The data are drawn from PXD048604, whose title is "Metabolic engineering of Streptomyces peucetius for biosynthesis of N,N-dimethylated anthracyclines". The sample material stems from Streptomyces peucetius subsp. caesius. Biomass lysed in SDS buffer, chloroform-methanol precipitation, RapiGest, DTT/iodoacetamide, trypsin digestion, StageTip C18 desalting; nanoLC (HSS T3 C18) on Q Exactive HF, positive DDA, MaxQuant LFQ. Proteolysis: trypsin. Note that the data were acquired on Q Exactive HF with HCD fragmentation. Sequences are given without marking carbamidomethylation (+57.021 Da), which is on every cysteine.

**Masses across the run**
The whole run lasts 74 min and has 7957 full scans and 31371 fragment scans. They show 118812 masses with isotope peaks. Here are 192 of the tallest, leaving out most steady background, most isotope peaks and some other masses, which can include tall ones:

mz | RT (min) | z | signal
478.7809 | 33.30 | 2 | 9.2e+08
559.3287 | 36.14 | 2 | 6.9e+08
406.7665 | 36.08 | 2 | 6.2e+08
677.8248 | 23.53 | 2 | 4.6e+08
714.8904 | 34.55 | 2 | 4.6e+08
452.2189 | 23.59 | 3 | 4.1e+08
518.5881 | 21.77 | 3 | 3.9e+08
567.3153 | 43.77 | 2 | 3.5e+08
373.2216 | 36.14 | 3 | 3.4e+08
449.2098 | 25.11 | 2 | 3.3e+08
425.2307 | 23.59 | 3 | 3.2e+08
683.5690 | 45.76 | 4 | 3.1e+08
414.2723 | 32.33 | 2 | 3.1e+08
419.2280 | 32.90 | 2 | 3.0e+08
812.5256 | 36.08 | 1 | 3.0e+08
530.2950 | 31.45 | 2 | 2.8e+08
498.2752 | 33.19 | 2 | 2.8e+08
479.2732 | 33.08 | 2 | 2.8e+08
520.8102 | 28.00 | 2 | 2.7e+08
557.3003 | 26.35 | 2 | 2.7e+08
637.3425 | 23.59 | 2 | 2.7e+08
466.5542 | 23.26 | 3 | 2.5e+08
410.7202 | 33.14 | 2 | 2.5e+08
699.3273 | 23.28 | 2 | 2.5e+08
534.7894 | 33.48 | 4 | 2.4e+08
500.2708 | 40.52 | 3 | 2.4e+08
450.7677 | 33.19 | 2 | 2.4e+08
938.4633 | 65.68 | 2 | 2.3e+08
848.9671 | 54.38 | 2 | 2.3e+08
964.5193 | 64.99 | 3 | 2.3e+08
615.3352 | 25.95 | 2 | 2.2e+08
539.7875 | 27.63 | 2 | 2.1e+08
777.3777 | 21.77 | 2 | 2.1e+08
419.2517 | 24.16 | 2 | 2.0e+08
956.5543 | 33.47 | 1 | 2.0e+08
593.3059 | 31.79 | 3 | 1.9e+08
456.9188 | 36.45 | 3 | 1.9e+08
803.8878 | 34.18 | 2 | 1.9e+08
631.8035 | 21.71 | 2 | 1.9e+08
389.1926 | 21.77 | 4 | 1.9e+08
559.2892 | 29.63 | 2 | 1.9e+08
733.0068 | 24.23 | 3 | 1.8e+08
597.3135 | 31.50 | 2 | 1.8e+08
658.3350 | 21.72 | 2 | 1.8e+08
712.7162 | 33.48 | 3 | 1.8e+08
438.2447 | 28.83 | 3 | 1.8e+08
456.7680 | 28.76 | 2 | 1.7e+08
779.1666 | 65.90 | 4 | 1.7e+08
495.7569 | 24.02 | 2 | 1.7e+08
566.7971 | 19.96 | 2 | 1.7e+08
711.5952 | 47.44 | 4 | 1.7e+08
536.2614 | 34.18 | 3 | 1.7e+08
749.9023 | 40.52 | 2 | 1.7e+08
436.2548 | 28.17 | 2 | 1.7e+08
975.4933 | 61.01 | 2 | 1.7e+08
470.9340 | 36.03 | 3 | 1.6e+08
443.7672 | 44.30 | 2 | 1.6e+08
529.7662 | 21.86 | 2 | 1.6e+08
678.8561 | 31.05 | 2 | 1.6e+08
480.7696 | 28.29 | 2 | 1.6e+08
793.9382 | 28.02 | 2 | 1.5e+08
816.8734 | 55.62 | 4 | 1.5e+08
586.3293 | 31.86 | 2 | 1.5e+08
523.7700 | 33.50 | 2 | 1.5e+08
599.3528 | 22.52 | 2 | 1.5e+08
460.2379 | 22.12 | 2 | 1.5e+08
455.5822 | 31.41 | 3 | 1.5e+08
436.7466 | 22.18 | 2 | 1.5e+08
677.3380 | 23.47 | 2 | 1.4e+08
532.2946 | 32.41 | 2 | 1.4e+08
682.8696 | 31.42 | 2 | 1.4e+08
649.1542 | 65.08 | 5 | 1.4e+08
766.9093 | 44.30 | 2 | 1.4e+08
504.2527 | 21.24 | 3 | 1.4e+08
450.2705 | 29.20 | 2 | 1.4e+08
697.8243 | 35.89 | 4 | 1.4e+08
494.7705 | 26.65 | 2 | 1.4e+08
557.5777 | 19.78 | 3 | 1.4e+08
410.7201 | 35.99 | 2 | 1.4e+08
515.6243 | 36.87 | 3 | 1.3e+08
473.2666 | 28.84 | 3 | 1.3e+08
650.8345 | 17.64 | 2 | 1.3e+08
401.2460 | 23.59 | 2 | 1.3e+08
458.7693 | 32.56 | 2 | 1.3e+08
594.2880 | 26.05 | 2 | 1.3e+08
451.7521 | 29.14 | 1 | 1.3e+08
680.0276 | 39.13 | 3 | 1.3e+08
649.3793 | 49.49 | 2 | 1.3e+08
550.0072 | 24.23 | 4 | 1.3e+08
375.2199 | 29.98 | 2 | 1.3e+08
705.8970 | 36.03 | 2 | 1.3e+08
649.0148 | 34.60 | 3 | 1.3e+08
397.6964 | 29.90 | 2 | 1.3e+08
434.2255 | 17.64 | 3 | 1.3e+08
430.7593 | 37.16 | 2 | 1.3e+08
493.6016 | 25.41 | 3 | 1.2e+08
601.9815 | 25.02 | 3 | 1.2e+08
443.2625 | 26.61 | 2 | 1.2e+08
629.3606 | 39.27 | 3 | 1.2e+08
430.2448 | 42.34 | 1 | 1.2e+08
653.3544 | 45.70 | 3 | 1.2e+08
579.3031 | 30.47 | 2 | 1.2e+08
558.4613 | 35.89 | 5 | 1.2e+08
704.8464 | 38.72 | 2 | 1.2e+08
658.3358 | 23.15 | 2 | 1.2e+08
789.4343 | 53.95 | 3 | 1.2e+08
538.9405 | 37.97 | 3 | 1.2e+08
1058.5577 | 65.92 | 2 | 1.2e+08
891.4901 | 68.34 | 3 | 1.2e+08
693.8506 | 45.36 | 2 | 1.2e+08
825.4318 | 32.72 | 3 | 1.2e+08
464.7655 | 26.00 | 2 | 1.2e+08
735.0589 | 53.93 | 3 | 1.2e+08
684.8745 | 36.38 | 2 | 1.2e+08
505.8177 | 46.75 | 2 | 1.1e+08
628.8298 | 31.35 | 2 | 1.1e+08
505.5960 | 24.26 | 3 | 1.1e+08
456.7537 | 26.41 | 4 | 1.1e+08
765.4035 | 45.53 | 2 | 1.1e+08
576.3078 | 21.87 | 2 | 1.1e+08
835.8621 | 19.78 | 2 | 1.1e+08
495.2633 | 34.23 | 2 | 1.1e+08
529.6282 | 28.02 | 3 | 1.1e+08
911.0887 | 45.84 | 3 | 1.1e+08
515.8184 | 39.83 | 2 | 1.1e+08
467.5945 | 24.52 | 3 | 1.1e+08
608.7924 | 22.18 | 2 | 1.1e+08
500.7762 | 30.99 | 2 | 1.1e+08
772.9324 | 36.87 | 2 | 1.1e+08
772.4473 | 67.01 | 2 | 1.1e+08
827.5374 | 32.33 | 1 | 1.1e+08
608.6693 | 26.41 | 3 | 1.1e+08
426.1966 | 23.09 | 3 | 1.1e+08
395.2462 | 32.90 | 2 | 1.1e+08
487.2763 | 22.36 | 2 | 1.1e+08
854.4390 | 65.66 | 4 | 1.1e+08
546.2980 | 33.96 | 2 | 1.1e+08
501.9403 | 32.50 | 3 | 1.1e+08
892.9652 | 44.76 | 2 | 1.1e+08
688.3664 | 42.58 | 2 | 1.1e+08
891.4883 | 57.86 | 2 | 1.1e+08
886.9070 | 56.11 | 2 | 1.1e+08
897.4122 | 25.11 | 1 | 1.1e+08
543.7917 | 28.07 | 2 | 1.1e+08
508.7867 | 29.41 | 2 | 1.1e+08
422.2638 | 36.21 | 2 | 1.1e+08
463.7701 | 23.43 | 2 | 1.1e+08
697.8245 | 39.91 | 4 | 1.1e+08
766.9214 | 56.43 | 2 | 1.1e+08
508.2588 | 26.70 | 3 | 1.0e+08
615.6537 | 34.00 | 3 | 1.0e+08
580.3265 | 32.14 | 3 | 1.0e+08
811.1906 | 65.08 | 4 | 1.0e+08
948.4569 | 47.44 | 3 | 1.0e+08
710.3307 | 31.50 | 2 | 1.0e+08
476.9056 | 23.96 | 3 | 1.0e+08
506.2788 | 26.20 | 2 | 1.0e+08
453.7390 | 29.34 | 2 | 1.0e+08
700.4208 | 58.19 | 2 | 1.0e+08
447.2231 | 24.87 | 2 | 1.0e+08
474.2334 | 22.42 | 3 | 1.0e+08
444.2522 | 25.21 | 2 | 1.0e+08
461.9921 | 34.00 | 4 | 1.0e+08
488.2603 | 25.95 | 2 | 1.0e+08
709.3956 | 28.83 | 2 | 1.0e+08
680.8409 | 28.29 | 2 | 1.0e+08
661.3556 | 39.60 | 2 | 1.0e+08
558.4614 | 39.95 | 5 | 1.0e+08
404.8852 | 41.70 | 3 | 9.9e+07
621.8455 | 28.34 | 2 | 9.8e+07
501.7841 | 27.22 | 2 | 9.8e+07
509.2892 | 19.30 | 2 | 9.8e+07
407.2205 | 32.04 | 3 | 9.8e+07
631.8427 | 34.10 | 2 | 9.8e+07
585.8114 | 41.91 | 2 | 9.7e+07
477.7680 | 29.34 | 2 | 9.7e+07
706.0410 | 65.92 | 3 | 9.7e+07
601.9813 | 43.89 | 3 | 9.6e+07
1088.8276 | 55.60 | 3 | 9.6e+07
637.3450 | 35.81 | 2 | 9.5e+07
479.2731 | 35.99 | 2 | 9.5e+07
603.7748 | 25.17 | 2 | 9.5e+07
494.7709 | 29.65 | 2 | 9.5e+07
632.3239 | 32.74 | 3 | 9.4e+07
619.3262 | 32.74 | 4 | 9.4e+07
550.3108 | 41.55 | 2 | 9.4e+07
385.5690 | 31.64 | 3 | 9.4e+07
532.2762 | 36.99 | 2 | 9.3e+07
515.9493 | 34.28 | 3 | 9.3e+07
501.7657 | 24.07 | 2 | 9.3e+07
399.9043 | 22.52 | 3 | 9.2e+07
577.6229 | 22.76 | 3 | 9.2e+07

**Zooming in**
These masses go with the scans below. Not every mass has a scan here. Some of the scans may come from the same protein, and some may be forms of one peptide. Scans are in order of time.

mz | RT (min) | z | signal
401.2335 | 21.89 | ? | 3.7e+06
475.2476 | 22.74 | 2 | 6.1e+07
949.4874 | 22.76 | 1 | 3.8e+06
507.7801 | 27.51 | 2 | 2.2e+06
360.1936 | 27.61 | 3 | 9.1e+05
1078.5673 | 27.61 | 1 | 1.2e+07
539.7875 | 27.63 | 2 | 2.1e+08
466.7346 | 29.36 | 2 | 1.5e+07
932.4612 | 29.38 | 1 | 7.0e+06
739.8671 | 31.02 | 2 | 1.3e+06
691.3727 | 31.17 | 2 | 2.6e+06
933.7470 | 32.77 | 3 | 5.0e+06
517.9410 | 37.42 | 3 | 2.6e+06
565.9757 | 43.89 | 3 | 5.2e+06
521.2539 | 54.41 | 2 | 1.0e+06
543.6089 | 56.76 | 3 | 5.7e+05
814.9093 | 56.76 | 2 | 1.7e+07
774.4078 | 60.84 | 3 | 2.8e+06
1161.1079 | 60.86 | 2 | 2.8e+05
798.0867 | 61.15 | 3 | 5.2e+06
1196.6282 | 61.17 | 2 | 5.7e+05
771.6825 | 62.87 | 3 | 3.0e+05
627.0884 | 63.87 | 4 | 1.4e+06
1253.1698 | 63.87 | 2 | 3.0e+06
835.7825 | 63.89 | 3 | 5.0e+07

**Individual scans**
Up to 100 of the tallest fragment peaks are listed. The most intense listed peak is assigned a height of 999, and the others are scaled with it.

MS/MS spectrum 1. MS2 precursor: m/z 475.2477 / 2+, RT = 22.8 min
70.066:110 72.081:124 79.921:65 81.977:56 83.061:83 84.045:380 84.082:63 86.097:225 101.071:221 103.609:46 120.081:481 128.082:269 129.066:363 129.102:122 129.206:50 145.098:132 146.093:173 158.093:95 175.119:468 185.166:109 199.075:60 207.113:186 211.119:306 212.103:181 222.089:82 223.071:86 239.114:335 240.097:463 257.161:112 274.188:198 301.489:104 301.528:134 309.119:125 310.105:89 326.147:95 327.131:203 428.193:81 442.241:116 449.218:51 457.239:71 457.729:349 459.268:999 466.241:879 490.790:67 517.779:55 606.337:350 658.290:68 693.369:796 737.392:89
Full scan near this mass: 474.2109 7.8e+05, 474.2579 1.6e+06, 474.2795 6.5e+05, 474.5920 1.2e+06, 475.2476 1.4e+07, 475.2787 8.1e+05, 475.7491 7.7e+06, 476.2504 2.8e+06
Peptide: QQSFGQVR (near certain, 99%)
Marked peaks: [(175.119, "y1"), (274.188, "y2"), (459.268, "y4"), (606.337, "y5"), (693.369, "y6"), (158.093, "y1-NH3"), (257.161, "y2-NH3"), (442.241, "y4-NH3"), (239.114, "b2-H2O"), (240.097, "b2-NH3"), (326.147, "b3-H2O"), (327.131, "b3-NH3"), (658.290, "b6-H2O"), (101.071, "a1"), (466.241, "precursor-H2O(2+)"), (72.081, "imm V"), (84.045, "imm Q-NH3"), (120.081, "imm F")]

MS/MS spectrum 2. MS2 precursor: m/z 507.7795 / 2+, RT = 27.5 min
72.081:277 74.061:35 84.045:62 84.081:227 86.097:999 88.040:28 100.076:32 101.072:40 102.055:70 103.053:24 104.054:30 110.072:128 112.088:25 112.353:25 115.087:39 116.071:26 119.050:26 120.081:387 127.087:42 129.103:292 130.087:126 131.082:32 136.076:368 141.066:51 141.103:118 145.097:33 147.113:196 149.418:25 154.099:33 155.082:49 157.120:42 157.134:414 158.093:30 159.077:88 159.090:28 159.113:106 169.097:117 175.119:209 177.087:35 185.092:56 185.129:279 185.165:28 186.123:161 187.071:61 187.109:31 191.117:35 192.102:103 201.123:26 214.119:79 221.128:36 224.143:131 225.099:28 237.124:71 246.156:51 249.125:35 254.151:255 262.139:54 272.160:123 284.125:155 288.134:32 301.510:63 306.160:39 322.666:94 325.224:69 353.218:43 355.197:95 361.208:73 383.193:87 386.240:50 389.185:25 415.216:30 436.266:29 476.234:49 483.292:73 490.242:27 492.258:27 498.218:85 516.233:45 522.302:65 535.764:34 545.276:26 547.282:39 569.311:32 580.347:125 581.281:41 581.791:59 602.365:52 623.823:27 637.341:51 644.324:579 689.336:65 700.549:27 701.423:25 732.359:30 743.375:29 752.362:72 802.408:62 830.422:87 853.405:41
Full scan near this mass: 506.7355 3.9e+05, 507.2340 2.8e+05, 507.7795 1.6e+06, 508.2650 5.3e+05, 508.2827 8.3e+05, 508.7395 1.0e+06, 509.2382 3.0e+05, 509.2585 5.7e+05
Peptide: LASVPADVDK (near certain, 99%)
Marked peaks: [(147.113, "y1"), (262.139, "y2"), (361.208, "y3"), (476.234, "y4"), (644.324, "y6"), (322.666, "y6(2+)"), (830.422, "y8"), (185.129, "b2"), (272.160, "b3"), (129.103, "y1-H2O"), (130.087, "y1-NH3"), (254.151, "b3-H2O"), (353.218, "b4-H2O"), (157.134, "a2"), (284.125, "int PAD"), (355.197, "int ASVP"), (383.193, "int VPAD"), (498.218, "int PADVD"), (72.081, "imm V"), (84.081, "imm K-NH3"), (86.097, "imm L/I"), (88.040, "imm D")]

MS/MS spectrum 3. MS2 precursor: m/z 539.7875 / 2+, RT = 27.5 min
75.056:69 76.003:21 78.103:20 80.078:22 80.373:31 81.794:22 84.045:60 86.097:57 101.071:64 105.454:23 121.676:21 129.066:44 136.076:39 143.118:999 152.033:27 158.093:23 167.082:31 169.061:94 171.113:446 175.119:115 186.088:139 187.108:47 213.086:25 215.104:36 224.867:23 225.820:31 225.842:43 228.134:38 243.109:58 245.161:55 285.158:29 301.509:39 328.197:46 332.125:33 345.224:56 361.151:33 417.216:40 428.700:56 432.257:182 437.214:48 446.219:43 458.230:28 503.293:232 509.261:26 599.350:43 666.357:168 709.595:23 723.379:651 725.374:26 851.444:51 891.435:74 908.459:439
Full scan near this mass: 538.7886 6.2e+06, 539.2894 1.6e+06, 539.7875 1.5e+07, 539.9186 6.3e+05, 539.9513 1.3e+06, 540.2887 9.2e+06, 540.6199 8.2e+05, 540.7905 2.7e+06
Peptide: AVGQGYASGLR (near certain, 99%)
Marked peaks: [(175.119, "y1"), (345.224, "y3"), (432.257, "y4"), (503.293, "y5"), (666.357, "y6"), (723.379, "y7"), (851.444, "y8"), (908.459, "y9"), (171.113, "b2"), (228.134, "b3"), (158.093, "y1-NH3"), (328.197, "y3-NH3"), (417.216, "y8-H2O(2+)"), (891.435, "y9-NH3"), (446.219, "y9-NH3(2+)"), (143.118, "a2"), (186.088, "int GQ"), (243.109, "int GQG"), (285.158, "int VGQ"), (84.045, "imm Q-NH3"), (86.097, "imm L/I"), (101.071, "imm Q"), (136.076, "imm Y")]

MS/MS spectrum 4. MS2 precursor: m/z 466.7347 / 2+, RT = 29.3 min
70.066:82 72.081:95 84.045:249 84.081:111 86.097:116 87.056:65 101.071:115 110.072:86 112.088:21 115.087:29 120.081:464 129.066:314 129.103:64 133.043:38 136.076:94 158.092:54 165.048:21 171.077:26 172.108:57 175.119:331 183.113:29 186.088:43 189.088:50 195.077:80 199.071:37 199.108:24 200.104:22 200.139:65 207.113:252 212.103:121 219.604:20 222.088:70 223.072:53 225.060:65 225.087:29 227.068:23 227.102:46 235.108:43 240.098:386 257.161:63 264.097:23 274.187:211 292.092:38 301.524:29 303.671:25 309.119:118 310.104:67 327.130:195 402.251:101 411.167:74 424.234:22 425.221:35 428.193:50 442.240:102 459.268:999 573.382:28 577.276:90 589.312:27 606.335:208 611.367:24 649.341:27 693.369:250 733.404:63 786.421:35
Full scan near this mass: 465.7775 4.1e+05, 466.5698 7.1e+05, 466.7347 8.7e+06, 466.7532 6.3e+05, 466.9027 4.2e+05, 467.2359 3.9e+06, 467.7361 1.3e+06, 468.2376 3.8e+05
Against scan 1, the neutral mass is about 17.03 Da lighter. The peaks in common include scan 1's y1, y2, y4, y5 and y6.
Peptide: [Gln->pyro-Glu]-QQSFGQVR (near certain, 99%)
Marked peaks: [(175.119, "y1"), (274.187, "y2"), (402.251, "y3"), (459.268, "y4"), (606.335, "y5"), (303.671, "y5(2+)"), (693.369, "y6"), (240.098, "b2"), (327.130, "b3"), (158.092, "y1-NH3"), (257.161, "y2-NH3"), (442.240, "y4-NH3"), (589.312, "y5-NH3"), (222.088, "b2-H2O"), (223.072, "b2-NH3"), (309.119, "b3-H2O"), (310.104, "b3-NH3"), (84.045, "a1"), (212.103, "a2"), (186.088, "int GQ"), (207.113, "int SF-CO"), (235.108, "int SF"), (72.081, "imm V"), (101.071, "imm Q"), (112.088, "imm R-NH3"), (120.081, "imm F")]

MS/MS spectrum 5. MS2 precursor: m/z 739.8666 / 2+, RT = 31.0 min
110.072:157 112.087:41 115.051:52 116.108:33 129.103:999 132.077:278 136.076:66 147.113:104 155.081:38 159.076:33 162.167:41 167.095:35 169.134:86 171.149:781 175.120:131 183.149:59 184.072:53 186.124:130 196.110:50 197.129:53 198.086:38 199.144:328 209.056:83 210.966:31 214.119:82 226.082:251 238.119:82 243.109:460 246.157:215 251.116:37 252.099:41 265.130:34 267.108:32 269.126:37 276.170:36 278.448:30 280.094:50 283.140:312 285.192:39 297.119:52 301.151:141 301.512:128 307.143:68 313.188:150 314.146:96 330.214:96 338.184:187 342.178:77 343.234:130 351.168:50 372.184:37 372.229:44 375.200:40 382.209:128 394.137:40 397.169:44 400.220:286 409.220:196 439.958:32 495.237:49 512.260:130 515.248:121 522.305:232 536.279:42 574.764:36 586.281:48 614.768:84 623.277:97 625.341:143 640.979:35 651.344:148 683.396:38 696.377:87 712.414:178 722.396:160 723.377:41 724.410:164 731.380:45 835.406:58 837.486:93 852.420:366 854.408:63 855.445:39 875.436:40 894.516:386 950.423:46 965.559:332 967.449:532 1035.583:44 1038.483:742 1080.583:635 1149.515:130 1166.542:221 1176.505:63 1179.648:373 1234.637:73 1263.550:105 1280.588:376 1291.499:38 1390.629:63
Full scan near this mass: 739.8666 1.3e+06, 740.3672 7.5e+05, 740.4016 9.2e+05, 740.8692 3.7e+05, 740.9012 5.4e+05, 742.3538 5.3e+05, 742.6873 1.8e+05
Peptide: VVNQADNSELARY (near certain, 99%)
Marked peaks: [(338.184, "y2"), (409.220, "y3"), (522.305, "y4"), (651.344, "y5"), (852.420, "y7"), (967.449, "y8"), (1038.483, "y9"), (1166.542, "y10"), (1280.588, "y11"), (199.144, "b2"), (313.188, "b3"), (835.406, "y7-NH3"), (950.423, "y8-NH3"), (1149.515, "y10-NH3"), (574.764, "y10-H2O(2+)"), (1263.550, "y11-NH3"), (171.149, "a2"), (285.192, "a3"), (314.146, "int NQA"), (342.178, "int VNQ"), (112.087, "imm R-NH3"), (136.076, "imm Y")]

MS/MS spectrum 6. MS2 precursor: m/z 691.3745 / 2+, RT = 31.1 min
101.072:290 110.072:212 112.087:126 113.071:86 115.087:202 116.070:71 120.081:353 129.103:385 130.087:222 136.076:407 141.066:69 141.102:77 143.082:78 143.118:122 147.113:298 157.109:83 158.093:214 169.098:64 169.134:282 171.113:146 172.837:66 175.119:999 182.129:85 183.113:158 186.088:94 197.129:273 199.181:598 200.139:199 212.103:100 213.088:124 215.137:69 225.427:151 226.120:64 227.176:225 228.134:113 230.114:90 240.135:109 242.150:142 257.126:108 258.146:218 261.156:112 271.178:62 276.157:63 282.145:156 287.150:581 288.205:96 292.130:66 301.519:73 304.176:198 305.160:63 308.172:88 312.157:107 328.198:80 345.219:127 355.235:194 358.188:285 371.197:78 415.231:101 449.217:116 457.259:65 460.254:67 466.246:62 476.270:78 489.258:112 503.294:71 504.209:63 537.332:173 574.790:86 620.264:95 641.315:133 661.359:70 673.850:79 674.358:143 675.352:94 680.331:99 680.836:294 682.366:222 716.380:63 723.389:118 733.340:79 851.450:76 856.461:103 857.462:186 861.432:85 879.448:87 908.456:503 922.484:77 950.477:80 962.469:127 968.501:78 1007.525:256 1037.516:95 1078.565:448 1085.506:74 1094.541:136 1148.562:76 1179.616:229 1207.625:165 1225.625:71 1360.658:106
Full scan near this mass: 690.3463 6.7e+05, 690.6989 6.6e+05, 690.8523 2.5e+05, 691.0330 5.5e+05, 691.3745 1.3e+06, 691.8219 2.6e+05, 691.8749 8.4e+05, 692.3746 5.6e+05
Relative to scan 3, this peptide measures about 303.17 Da heavier. The peaks in common include scan 3's y1, y3, y5, y7, y8 and y9.
Peptide: FRAVGQGYASGLR (near certain, 99%)
Marked peaks: [(175.119, "y1"), (288.205, "y2"), (345.219, "y3"), (503.294, "y5"), (723.389, "y7"), (851.450, "y8"), (908.456, "y9"), (1007.525, "y10"), (1078.565, "y11"), (304.176, "b2"), (716.380, "b7"), (879.448, "b8"), (950.477, "b9"), (1037.516, "b10"), (1094.541, "b11"), (1207.625, "b12"), (157.109, "y1-H2O"), (158.093, "y1-NH3"), (271.178, "y2-NH3"), (328.198, "y3-NH3"), (415.231, "y4-NH3"), (287.150, "b2-NH3"), (358.188, "b3-NH3"), (457.259, "b4-NH3"), (861.432, "b8-H2O"), (922.484, "a9"), (682.366, "precursor-H2O(2+)"), (228.134, "int AVG"), (240.135, "int SGL-H2O"), (258.146, "int SGL"), (292.130, "int GYA"), (101.072, "imm Q"), (112.087, "imm R-NH3"), (120.081, "imm F"), (136.076, "imm Y")]

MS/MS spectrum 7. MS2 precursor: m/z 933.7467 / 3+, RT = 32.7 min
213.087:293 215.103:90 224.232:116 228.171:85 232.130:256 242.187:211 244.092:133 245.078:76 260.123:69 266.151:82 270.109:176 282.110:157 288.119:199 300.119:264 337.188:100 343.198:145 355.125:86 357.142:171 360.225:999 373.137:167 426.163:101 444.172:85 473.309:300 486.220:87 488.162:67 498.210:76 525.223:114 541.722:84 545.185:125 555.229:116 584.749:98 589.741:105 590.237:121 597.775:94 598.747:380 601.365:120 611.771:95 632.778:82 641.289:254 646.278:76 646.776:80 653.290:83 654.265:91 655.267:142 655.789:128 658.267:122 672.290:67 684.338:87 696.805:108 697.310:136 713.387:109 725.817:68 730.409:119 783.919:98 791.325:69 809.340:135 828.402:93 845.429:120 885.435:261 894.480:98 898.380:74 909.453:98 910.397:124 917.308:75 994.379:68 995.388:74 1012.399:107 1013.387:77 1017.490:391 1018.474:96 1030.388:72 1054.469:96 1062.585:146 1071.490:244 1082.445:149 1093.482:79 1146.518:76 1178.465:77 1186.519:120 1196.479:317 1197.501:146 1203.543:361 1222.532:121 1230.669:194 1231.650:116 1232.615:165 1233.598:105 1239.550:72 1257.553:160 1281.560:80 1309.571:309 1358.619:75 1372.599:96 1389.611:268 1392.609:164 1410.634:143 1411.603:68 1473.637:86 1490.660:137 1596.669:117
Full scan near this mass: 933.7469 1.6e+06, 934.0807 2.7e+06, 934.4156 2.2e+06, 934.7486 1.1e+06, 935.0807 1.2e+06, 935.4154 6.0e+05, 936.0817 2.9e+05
Peptide: SPDGSVEHTGDNLTGEGEGDDEQIKVN (near certain, 99%)
Marked peaks: [(232.130, "y2"), (360.225, "y3"), (473.309, "y4"), (601.365, "y5"), (730.409, "y6"), (845.429, "y7"), (1017.490, "y9"), (1146.518, "y10"), (1203.543, "y11"), (1389.611, "y13"), (1490.660, "y14"), (300.119, "b3"), (357.142, "b4"), (444.172, "b5"), (672.290, "b7"), (809.340, "b8"), (910.397, "b9"), (1082.445, "b11"), (541.722, "b11(2+)"), (1196.479, "b12"), (598.747, "b12(2+)"), (1309.571, "b13"), (1410.634, "b14"), (1596.669, "b16"), (215.103, "y2-NH3"), (343.198, "y3-NH3"), (713.387, "y6-NH3"), (828.402, "y7-NH3"), (1186.519, "y11-NH3"), (1372.599, "y13-NH3"), (1473.637, "y14-NH3"), (282.110, "b3-H2O"), (426.163, "b5-H2O"), (525.223, "b6-H2O"), (654.265, "b7-H2O"), (791.325, "b8-H2O"), (1178.465, "b12-H2O"), (589.741, "b12-H2O(2+)"), (590.237, "b12-NH3(2+)"), (646.278, "b13-H2O(2+)"), (646.776, "b13-NH3(2+)"), (1392.609, "b14-H2O"), (696.805, "b14-H2O(2+)"), (697.310, "b14-NH3(2+)"), (725.817, "b15-NH3(2+)"), (213.087, "int PD"), (228.171, "int KV"), (242.187, "int IK"), (244.092, "int GEG"), (245.078, "int DE"), (270.109, "int PDG"), (288.119, "int TGE"), (355.125, "int DEQ-H2O"), (373.137, "int DEQ"), (486.220, "int DEQI"), (488.162, "int DDEQ")]

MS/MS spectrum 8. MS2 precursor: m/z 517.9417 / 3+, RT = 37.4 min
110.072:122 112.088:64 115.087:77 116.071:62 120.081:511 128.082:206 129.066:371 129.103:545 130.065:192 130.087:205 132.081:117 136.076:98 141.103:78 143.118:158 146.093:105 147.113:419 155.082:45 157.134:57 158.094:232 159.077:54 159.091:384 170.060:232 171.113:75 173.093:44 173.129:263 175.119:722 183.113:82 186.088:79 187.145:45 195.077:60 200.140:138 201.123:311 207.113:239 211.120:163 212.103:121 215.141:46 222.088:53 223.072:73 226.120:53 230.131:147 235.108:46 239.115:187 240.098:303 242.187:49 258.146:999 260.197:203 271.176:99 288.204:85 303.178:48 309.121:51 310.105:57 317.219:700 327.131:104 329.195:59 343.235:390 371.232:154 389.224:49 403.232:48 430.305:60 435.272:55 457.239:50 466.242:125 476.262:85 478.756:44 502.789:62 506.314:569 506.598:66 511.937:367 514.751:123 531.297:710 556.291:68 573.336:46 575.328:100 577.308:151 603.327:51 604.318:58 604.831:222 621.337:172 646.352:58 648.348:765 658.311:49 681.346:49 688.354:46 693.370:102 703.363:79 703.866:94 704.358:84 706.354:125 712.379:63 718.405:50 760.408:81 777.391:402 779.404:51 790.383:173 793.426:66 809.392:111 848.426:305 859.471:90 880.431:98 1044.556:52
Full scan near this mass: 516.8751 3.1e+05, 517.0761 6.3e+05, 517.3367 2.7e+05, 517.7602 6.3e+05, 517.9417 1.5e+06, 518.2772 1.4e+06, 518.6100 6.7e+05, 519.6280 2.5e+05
Peptide: QQSFGQVRN[Deamidated]AFIR (near certain, 99%)
Marked peaks: [(175.119, "y1"), (288.204, "y2"), (435.272, "y3"), (506.314, "y4"), (621.337, "y5"), (389.224, "y6(2+)"), (502.789, "y8(2+)"), (531.297, "y9(2+)"), (604.831, "y10(2+)"), (648.348, "y11(2+)"), (712.379, "y12(2+)"), (466.242, "b8(2+)"), (158.094, "y1-NH3"), (271.176, "y2-NH3"), (760.408, "y6-NH3"), (1044.556, "y9-NH3"), (703.866, "y12-NH3(2+)"), (239.115, "b2-H2O"), (240.098, "b2-NH3"), (327.131, "b3-NH3"), (457.239, "b8-H2O(2+)"), (514.751, "b9-H2O(2+)"), (511.937, "precursor-H2O(3+)"), (112.088, "imm R-NH3"), (120.081, "imm F")]

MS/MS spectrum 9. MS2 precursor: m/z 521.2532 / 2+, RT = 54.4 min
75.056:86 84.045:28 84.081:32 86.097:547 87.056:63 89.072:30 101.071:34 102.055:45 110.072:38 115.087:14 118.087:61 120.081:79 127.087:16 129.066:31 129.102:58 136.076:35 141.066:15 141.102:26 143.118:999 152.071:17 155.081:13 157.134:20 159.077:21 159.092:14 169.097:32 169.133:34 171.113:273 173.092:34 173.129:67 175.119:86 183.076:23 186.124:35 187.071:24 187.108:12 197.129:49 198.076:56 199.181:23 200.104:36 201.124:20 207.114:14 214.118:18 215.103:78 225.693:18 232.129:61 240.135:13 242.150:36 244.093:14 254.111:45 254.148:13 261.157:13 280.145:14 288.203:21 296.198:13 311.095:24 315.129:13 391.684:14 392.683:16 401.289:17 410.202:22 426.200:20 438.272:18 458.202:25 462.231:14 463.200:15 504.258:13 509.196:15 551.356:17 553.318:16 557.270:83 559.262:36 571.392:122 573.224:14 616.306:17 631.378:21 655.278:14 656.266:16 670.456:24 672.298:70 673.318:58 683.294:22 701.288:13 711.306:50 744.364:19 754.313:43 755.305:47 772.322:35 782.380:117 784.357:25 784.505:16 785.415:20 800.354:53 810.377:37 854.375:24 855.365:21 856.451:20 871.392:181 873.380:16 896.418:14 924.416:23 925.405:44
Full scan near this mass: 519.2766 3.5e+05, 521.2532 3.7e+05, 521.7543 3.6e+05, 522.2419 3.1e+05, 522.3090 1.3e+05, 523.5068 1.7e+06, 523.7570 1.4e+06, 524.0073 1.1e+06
Peptide: unidentified

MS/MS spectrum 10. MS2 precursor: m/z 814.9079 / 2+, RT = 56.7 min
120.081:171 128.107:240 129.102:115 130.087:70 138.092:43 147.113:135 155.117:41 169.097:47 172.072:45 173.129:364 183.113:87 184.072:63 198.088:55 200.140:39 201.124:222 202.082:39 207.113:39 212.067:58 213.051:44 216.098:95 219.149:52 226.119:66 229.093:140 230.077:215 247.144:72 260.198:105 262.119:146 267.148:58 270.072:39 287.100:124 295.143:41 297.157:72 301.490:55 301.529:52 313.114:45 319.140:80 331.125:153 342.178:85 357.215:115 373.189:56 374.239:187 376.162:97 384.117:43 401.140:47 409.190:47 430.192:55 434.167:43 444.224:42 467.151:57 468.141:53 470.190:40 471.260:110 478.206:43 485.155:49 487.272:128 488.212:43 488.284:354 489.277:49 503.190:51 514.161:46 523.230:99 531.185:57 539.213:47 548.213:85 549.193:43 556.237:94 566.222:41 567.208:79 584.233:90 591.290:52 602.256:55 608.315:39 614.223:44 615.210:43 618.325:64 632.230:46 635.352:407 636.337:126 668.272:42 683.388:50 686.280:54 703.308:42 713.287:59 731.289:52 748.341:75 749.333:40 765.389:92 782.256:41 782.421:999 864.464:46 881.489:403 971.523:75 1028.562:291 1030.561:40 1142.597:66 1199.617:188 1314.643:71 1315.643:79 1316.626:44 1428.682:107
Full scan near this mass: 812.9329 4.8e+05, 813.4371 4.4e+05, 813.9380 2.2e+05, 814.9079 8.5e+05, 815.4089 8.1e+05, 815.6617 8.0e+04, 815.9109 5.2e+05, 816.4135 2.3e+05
Peptide: VTNDGNFVFFNNLK (near certain, 99%)
Marked peaks: [(147.113, "y1"), (260.198, "y2"), (374.239, "y3"), (488.284, "y4"), (635.352, "y5"), (782.421, "y6"), (881.489, "y7"), (1028.562, "y8"), (1142.597, "y9"), (1199.617, "y10"), (1314.643, "y11"), (1428.682, "y12"), (201.124, "b2"), (430.192, "b4"), (129.102, "y1-H2O"), (130.087, "y1-NH3"), (357.215, "y3-NH3"), (471.260, "y4-NH3"), (618.325, "y5-NH3"), (765.389, "y6-NH3"), (864.464, "y7-NH3"), (183.113, "b2-H2O"), (297.157, "b3-H2O"), (470.190, "b5-NH3"), (584.233, "b6-NH3"), (731.289, "b7-NH3"), (173.129, "a2"), (172.072, "int GN"), (198.088, "int TN-H2O"), (202.082, "int ND-CO"), (216.098, "int TN"), (219.149, "int FV-CO"), (229.093, "int NN"), (230.077, "int ND"), (247.144, "int FV"), (262.119, "int NF"), (267.148, "int FF-CO"), (287.100, "int NDG"), (295.143, "int FF"), (313.114, "int TND-H2O"), (319.140, "int GNF"), (331.125, "int TND"), (342.178, "int NNL"), (376.162, "int FNN"), (401.140, "int NDGN"), (409.190, "int FFN"), (434.167, "int DGNF"), (523.230, "int FFNN"), (120.081, "imm F"), (1315.643, "y11+i")]

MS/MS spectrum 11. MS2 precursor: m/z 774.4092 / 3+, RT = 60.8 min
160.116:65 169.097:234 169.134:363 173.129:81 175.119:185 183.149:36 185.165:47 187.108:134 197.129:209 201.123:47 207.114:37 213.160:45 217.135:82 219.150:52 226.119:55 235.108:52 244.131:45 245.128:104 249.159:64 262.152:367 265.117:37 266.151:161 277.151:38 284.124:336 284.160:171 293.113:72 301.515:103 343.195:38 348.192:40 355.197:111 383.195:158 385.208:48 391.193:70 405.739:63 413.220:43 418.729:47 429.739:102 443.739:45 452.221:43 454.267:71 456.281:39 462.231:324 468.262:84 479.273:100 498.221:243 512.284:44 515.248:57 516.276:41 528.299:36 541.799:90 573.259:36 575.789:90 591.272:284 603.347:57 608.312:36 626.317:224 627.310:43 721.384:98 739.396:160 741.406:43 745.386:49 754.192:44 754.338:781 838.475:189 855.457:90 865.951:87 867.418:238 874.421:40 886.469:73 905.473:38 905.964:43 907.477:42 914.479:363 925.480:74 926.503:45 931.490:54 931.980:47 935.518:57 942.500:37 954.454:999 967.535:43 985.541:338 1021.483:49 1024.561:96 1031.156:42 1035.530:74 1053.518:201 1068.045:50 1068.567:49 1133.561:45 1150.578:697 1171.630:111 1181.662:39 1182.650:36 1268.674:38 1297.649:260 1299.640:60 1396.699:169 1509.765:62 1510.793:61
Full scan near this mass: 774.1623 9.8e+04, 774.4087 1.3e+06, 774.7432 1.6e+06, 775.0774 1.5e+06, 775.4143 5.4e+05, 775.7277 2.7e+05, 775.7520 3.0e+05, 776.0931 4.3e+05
Peptide: SVPADVDKIVFPVSIYEAESR (near certain, 99%)
Marked peaks: [(175.119, "y1"), (262.152, "y2"), (391.193, "y3"), (462.231, "y4"), (591.272, "y5"), (754.338, "y6"), (867.418, "y7"), (954.454, "y8"), (1053.518, "y9"), (1150.578, "y10"), (575.789, "y10(2+)"), (1297.649, "y11"), (1396.699, "y12"), (1509.765, "y13"), (926.503, "y16(2+)"), (1068.045, "y19(2+)"), (187.108, "b2"), (284.160, "b3"), (355.197, "b4"), (1024.561, "b10"), (1171.630, "b11"), (1268.674, "b12"), (245.128, "y2-NH3"), (573.259, "y5-H2O"), (1133.561, "y10-NH3"), (169.097, "b2-H2O"), (266.151, "b3-H2O"), (452.221, "b5-H2O"), (907.477, "b9-H2O"), (169.134, "int VP-CO"), (173.129, "int SI-CO"), (185.165, "int IV-CO"), (197.129, "int VP"), (201.123, "int SI"), (213.160, "int IV"), (244.131, "int DK"), (265.117, "int YE-CO"), (284.124, "int PAD"), (293.113, "int YE"), (343.195, "int VDK"), (456.281, "int VDKI"), (498.221, "int PADVD"), (626.317, "int PADVDK")]

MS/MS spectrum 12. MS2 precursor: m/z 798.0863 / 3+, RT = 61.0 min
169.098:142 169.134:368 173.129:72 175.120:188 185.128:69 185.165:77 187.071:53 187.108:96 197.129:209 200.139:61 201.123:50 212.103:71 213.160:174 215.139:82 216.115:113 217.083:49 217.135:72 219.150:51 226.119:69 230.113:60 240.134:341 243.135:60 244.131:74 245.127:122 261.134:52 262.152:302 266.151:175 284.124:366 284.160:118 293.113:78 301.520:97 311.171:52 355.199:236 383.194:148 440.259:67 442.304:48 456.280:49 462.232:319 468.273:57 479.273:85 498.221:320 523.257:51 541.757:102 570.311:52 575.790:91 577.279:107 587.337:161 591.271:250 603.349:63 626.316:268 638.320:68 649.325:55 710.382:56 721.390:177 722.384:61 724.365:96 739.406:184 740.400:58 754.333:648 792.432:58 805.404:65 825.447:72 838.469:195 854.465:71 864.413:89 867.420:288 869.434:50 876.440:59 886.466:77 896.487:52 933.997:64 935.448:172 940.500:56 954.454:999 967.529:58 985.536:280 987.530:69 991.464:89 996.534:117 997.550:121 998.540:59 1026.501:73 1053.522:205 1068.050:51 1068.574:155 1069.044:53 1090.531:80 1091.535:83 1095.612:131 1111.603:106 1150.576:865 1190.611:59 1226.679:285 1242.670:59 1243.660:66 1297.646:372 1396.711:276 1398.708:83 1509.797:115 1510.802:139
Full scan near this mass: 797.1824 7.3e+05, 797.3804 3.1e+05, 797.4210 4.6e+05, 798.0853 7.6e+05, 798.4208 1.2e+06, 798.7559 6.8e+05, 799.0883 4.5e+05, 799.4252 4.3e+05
Against scan 11, the neutral mass is about 71.03 Da heavier. Recurring here: that scan's y8, y9, y10, y10(2+), y11, y12, y13 and y19(2+). Shifted by that mass: that scan's b3 to 355.199 (b4 here), b10 to 1095.612 (b11 here), b11 to 1242.670 (b12 here).
Peptide: ASVPADVDKIVFPVSIYEAESR (near certain, 99%)
Marked peaks: [(175.120, "y1"), (262.152, "y2"), (462.232, "y4"), (591.271, "y5"), (754.333, "y6"), (867.420, "y7"), (954.454, "y8"), (1053.522, "y9"), (1150.576, "y10"), (575.790, "y10(2+)"), (1297.646, "y11"), (649.325, "y11(2+)"), (1396.711, "y12"), (1509.797, "y13"), (1068.050, "y19(2+)"), (355.199, "b4"), (996.534, "b10"), (1095.612, "b11"), (1242.670, "b12"), (245.127, "y2-NH3"), (240.134, "b3-H2O"), (523.257, "b6-H2O"), (169.098, "int PA"), (169.134, "int VP-CO"), (173.129, "int SI-CO"), (185.165, "int IV-CO"), (187.071, "int AD"), (187.108, "int SV"), (197.129, "int VP"), (201.123, "int SI"), (213.160, "int IV"), (217.083, "int ES"), (244.131, "int DK"), (266.151, "int SVP-H2O"), (284.124, "int PAD"), (284.160, "int SVP"), (293.113, "int YE"), (383.194, "int VPAD"), (456.280, "int VDKI"), (498.221, "int PADVD"), (626.316, "int PADVDK"), (1510.802, "y13+i")]

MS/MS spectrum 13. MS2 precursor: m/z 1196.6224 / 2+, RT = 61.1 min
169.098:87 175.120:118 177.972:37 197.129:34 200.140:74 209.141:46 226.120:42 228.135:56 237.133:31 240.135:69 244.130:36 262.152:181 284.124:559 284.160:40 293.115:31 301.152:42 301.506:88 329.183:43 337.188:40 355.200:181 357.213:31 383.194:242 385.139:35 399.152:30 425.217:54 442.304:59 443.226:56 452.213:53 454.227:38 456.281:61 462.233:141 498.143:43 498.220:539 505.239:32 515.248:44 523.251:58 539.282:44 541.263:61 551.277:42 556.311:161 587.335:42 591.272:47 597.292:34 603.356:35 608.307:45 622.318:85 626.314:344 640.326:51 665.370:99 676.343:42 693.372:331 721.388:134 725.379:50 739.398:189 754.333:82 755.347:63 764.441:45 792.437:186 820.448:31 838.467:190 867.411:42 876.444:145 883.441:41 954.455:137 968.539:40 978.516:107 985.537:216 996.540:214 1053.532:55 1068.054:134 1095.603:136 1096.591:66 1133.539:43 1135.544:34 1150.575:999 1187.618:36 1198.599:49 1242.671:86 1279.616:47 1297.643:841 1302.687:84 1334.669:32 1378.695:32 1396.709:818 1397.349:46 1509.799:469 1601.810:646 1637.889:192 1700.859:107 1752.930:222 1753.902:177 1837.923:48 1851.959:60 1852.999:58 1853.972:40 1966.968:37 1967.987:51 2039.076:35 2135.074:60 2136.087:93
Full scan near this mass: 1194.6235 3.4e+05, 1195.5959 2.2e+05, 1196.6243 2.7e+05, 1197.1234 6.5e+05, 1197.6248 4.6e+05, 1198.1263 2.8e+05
Same neutral mass as scan 12, in a different charge state and at about the same time. The peaks in common include that scan's y7, y8, y9, y10, y11, y12, y13 and y19(2+).
Peptide: ASVPADVDKIVFPVSIYEAESR (near certain, 99%)
Marked peaks: [(175.120, "y1"), (262.152, "y2"), (462.233, "y4"), (591.272, "y5"), (754.333, "y6"), (867.411, "y7"), (954.455, "y8"), (1053.532, "y9"), (1150.575, "y10"), (1297.643, "y11"), (1396.709, "y12"), (1509.799, "y13"), (1637.889, "y14"), (1752.930, "y15"), (1851.959, "y16"), (2135.074, "y19"), (1068.054, "y19(2+)"), (355.200, "b4"), (541.263, "b6"), (640.326, "b7"), (755.347, "b8"), (883.441, "b9"), (996.540, "b10"), (1095.603, "b11"), (1242.671, "b12"), (1133.539, "y10-NH3"), (1279.616, "y11-H2O"), (1378.695, "y12-H2O"), (240.135, "b3-H2O"), (337.188, "b4-H2O"), (523.251, "b6-H2O"), (622.318, "b7-H2O"), (978.516, "b10-H2O"), (968.539, "a10"), (1187.618, "precursor-H2O(2+)"), (169.098, "int PA"), (197.129, "int VP"), (244.130, "int DK"), (284.124, "int PAD"), (284.160, "int SVP"), (293.115, "int YE"), (357.213, "int DKI"), (383.194, "int VPAD"), (456.281, "int VDKI"), (498.220, "int PADVD"), (626.314, "int PADVDK"), (2136.087, "y19+i")]

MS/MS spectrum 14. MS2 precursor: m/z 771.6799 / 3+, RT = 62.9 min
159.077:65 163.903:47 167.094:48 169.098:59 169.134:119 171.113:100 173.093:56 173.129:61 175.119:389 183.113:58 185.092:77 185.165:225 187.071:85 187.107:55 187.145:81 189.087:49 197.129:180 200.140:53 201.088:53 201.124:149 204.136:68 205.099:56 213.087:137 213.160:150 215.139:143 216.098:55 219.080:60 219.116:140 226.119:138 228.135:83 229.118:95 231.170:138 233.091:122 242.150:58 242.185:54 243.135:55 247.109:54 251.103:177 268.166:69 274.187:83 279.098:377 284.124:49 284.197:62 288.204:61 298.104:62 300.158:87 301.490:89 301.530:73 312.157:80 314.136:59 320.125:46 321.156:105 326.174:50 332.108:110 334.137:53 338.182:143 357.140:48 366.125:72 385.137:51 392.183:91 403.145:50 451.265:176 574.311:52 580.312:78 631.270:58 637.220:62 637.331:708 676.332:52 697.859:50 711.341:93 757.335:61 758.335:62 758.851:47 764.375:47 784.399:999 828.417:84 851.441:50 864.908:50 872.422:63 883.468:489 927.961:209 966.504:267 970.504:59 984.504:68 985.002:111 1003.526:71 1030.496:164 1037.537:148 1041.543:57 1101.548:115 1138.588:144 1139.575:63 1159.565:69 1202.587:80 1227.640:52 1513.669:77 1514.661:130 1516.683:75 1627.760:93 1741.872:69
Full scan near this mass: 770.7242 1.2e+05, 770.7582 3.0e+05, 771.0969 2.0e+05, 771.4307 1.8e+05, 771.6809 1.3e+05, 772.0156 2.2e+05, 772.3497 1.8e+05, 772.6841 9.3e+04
Peptide: YDLSEDASTETAM[Oxidation]VFGELYR (near certain, 99%)
Marked peaks: [(175.119, "y1"), (338.182, "y2"), (451.265, "y3"), (580.312, "y4"), (637.331, "y5"), (784.399, "y6"), (883.468, "y7"), (1030.496, "y8"), (1101.548, "y9"), (1202.587, "y10"), (279.098, "b2"), (392.183, "b3"), (321.156, "y2-NH3"), (966.504, "y8-CH4SO"), (1037.537, "y9-CH4SO"), (1138.588, "y10-CH4SO"), (251.103, "a2"), (300.158, "int GEL"), (320.125, "int TAM[Oxidation]"), (332.108, "int SED"), (334.137, "int FGE"), (403.145, "int SEDA")]

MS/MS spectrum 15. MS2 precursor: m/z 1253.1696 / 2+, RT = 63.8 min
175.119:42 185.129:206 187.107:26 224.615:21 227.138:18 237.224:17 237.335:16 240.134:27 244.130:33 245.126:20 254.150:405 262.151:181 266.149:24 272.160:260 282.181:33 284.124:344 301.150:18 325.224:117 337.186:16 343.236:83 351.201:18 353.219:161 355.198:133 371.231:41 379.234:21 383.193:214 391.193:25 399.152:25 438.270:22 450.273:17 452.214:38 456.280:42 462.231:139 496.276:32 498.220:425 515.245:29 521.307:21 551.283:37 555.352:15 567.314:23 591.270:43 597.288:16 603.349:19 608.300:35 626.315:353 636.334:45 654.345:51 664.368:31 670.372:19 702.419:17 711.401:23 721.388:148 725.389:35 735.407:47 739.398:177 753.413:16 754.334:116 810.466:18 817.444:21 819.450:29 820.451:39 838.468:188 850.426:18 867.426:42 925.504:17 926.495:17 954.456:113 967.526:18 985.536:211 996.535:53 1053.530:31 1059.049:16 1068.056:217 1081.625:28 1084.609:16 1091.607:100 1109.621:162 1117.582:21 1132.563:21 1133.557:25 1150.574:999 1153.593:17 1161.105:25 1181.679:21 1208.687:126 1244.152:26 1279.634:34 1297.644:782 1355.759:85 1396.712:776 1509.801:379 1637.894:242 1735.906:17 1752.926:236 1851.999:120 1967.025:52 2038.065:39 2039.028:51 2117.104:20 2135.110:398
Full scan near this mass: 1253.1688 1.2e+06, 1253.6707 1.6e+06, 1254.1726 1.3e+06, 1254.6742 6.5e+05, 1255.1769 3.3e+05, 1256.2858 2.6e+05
Relative to scan 12, this peptide measures about 113.09 Da heavier. Recurring here: that scan's y7, y8, y9, y10, y11, y12, y13 and y19(2+). Moved by the same mass: scan 12's b10 to 1109.621 (b11 here), b11 to 1208.687 (b12 here), b12 to 1355.759 (b13 here).
Peptide: LASVPADVDKIVFPVSIYEAESR (near certain, 99%)
Marked peaks: [(175.119, "y1"), (262.151, "y2"), (391.193, "y3"), (462.231, "y4"), (591.270, "y5"), (754.334, "y6"), (867.426, "y7"), (954.456, "y8"), (1053.530, "y9"), (1150.574, "y10"), (1297.644, "y11"), (1396.712, "y12"), (1509.801, "y13"), (1637.894, "y14"), (819.450, "y14(2+)"), (1752.926, "y15"), (1851.999, "y16"), (926.495, "y16(2+)"), (1967.025, "y17"), (2038.065, "y18"), (2135.110, "y19"), (1068.056, "y19(2+)"), (1117.582, "y20(2+)"), (1161.105, "y21(2+)"), (185.129, "b2"), (272.160, "b3"), (371.231, "b4"), (654.345, "b7"), (753.413, "b8"), (996.535, "b10"), (1109.621, "b11"), (1208.687, "b12"), (1355.759, "b13"), (245.126, "y2-NH3"), (1132.563, "y10-H2O"), (1133.557, "y10-NH3"), (1279.634, "y11-H2O"), (1735.906, "y15-NH3"), (2117.104, "y19-H2O"), (1059.049, "y19-H2O(2+)"), (254.150, "b3-H2O"), (353.219, "b4-H2O"), (450.273, "b5-H2O"), (521.307, "b6-H2O"), (636.334, "b7-H2O"), (735.407, "b8-H2O"), (850.426, "b9-H2O"), (1091.607, "b11-H2O"), (343.236, "a4"), (1081.625, "a11"), (1244.152, "precursor-H2O(2+)"), (187.107, "int SV"), (244.130, "int DK"), (284.124, "int PAD"), (355.198, "int ASVP"), (383.193, "int VPAD"), (456.280, "int VDKI"), (498.220, "int PADVD"), (626.315, "int PADVDK")]

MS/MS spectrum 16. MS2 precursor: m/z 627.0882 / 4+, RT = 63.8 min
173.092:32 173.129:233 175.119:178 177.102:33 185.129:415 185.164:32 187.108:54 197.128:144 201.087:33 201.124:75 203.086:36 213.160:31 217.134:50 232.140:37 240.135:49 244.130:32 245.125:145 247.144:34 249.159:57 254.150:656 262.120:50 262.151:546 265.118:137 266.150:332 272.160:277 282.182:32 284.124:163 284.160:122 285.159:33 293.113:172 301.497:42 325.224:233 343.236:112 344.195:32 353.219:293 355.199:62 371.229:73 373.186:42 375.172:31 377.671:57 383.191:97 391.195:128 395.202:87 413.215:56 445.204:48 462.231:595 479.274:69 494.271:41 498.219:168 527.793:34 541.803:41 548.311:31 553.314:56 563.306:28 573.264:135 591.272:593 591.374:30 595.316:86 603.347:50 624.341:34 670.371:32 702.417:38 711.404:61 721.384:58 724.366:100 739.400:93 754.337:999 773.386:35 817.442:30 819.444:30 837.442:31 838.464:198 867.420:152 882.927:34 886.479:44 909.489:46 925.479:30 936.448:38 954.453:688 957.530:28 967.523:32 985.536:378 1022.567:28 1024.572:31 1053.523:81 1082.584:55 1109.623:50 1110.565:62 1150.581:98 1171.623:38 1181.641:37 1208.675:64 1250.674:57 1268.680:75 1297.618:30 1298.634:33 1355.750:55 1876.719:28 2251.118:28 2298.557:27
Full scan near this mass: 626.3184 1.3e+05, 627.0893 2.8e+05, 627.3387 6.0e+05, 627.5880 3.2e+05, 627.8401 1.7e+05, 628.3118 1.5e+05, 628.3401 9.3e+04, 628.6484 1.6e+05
Same neutral mass as scan 15, at another charge and at about the same time. Recurring here: that scan's y4, y5, y6, y7, y8, y9, y10 and y14(2+).
Peptide: LASVPADVDKIVFPVSIYEAESR (near certain, 99%)
Marked peaks: [(175.119, "y1"), (262.151, "y2"), (391.195, "y3"), (462.231, "y4"), (591.272, "y5"), (754.337, "y6"), (377.671, "y6(2+)"), (867.420, "y7"), (954.453, "y8"), (1053.523, "y9"), (1150.581, "y10"), (819.444, "y14(2+)"), (185.129, "b2"), (272.160, "b3"), (371.229, "b4"), (1109.623, "b11"), (1208.675, "b12"), (1355.750, "b13"), (1022.567, "b19(2+)"), (245.125, "y2-NH3"), (373.186, "y3-H2O"), (445.204, "y4-NH3"), (573.264, "y5-H2O"), (936.448, "y8-H2O"), (254.150, "b3-H2O"), (353.219, "b4-H2O"), (343.236, "a4"), (173.092, "int EA-CO"), (173.129, "int SI-CO"), (185.164, "int IV-CO"), (187.108, "int SV"), (197.128, "int VP"), (201.087, "int EA"), (201.124, "int SI"), (213.160, "int IV"), (244.130, "int DK"), (247.144, "int VF"), (265.118, "int YE-CO"), (266.150, "int SVP-H2O"), (284.124, "int PAD"), (284.160, "int SVP"), (293.113, "int YE"), (344.195, "int VFP"), (355.199, "int ASVP"), (383.191, "int VPAD"), (498.219, "int PADVD")]

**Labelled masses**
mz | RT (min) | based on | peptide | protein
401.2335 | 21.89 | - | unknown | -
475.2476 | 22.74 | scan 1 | QQSFGQVR | TerD family protein (A0ABY6I829)
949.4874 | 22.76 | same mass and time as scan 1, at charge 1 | QQSFGQVR | TerD family protein (A0ABY6I829)
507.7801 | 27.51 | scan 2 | LASVPADVDK | TerD family protein (A0ABY6I829)
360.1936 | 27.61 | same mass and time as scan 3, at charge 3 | AVGQGYASGLR | TerD family protein (A0ABY6I829)
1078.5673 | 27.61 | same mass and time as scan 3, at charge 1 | AVGQGYASGLR | TerD family protein (A0ABY6I829)
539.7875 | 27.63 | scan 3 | AVGQGYASGLR | TerD family protein (A0ABY6I829)
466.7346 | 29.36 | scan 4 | [Gln->pyro-Glu]-QQSFGQVR | TerD family protein (A0ABY6I829)
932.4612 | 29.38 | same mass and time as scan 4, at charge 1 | [Gln->pyro-Glu]-QQSFGQVR | TerD family protein (A0ABY6I829)
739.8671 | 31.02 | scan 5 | VVNQADNSELARY | TerD family protein (A0ABY6I829)
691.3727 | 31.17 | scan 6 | FRAVGQGYASGLR | TerD family protein (A0ABY6I829)
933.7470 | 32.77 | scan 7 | SPDGSVEHTGDNLTGEGEGDDEQIKVN | TerD family protein (A0ABY6I829)
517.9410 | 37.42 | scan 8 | QQSFGQVRN[Deamidated]AFIR | TerD family protein (A0ABY6I829)
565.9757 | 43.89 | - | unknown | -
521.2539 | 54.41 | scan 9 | unknown | -
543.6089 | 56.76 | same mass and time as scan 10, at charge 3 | VTNDGNFVFFNNLK | TerD family protein (A0ABY6I829)
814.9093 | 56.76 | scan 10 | VTNDGNFVFFNNLK | TerD family protein (A0ABY6I829)
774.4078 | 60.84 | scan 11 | SVPADVDKIVFPVSIYEAESR | TerD family protein (A0ABY6I829)
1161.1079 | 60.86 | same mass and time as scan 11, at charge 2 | SVPADVDKIVFPVSIYEAESR | TerD family protein (A0ABY6I829)
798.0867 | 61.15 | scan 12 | ASVPADVDKIVFPVSIYEAESR | TerD family protein (A0ABY6I829)
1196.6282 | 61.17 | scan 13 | ASVPADVDKIVFPVSIYEAESR | TerD family protein (A0ABY6I829)
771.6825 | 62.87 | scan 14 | YDLSEDASTETAM[Oxidation]VFGELYR | TerD family protein (A0ABY6I829)
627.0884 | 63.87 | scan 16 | LASVPADVDKIVFPVSIYEAESR | TerD family protein (A0ABY6I829)
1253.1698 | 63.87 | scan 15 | LASVPADVDKIVFPVSIYEAESR | TerD family protein (A0ABY6I829)
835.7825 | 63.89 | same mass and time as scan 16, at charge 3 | LASVPADVDKIVFPVSIYEAESR | TerD family protein (A0ABY6I829)

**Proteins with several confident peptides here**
- Scans 1, 2, 3, 4, 5, 6, 7, 8, 10, 11, 12, 13, 14, 15 and 16: 12 peptides of TerD family protein (OGH68_10700, A0ABY6I829). These scans cover residues 54-162 and 169-181 of its 191 residues.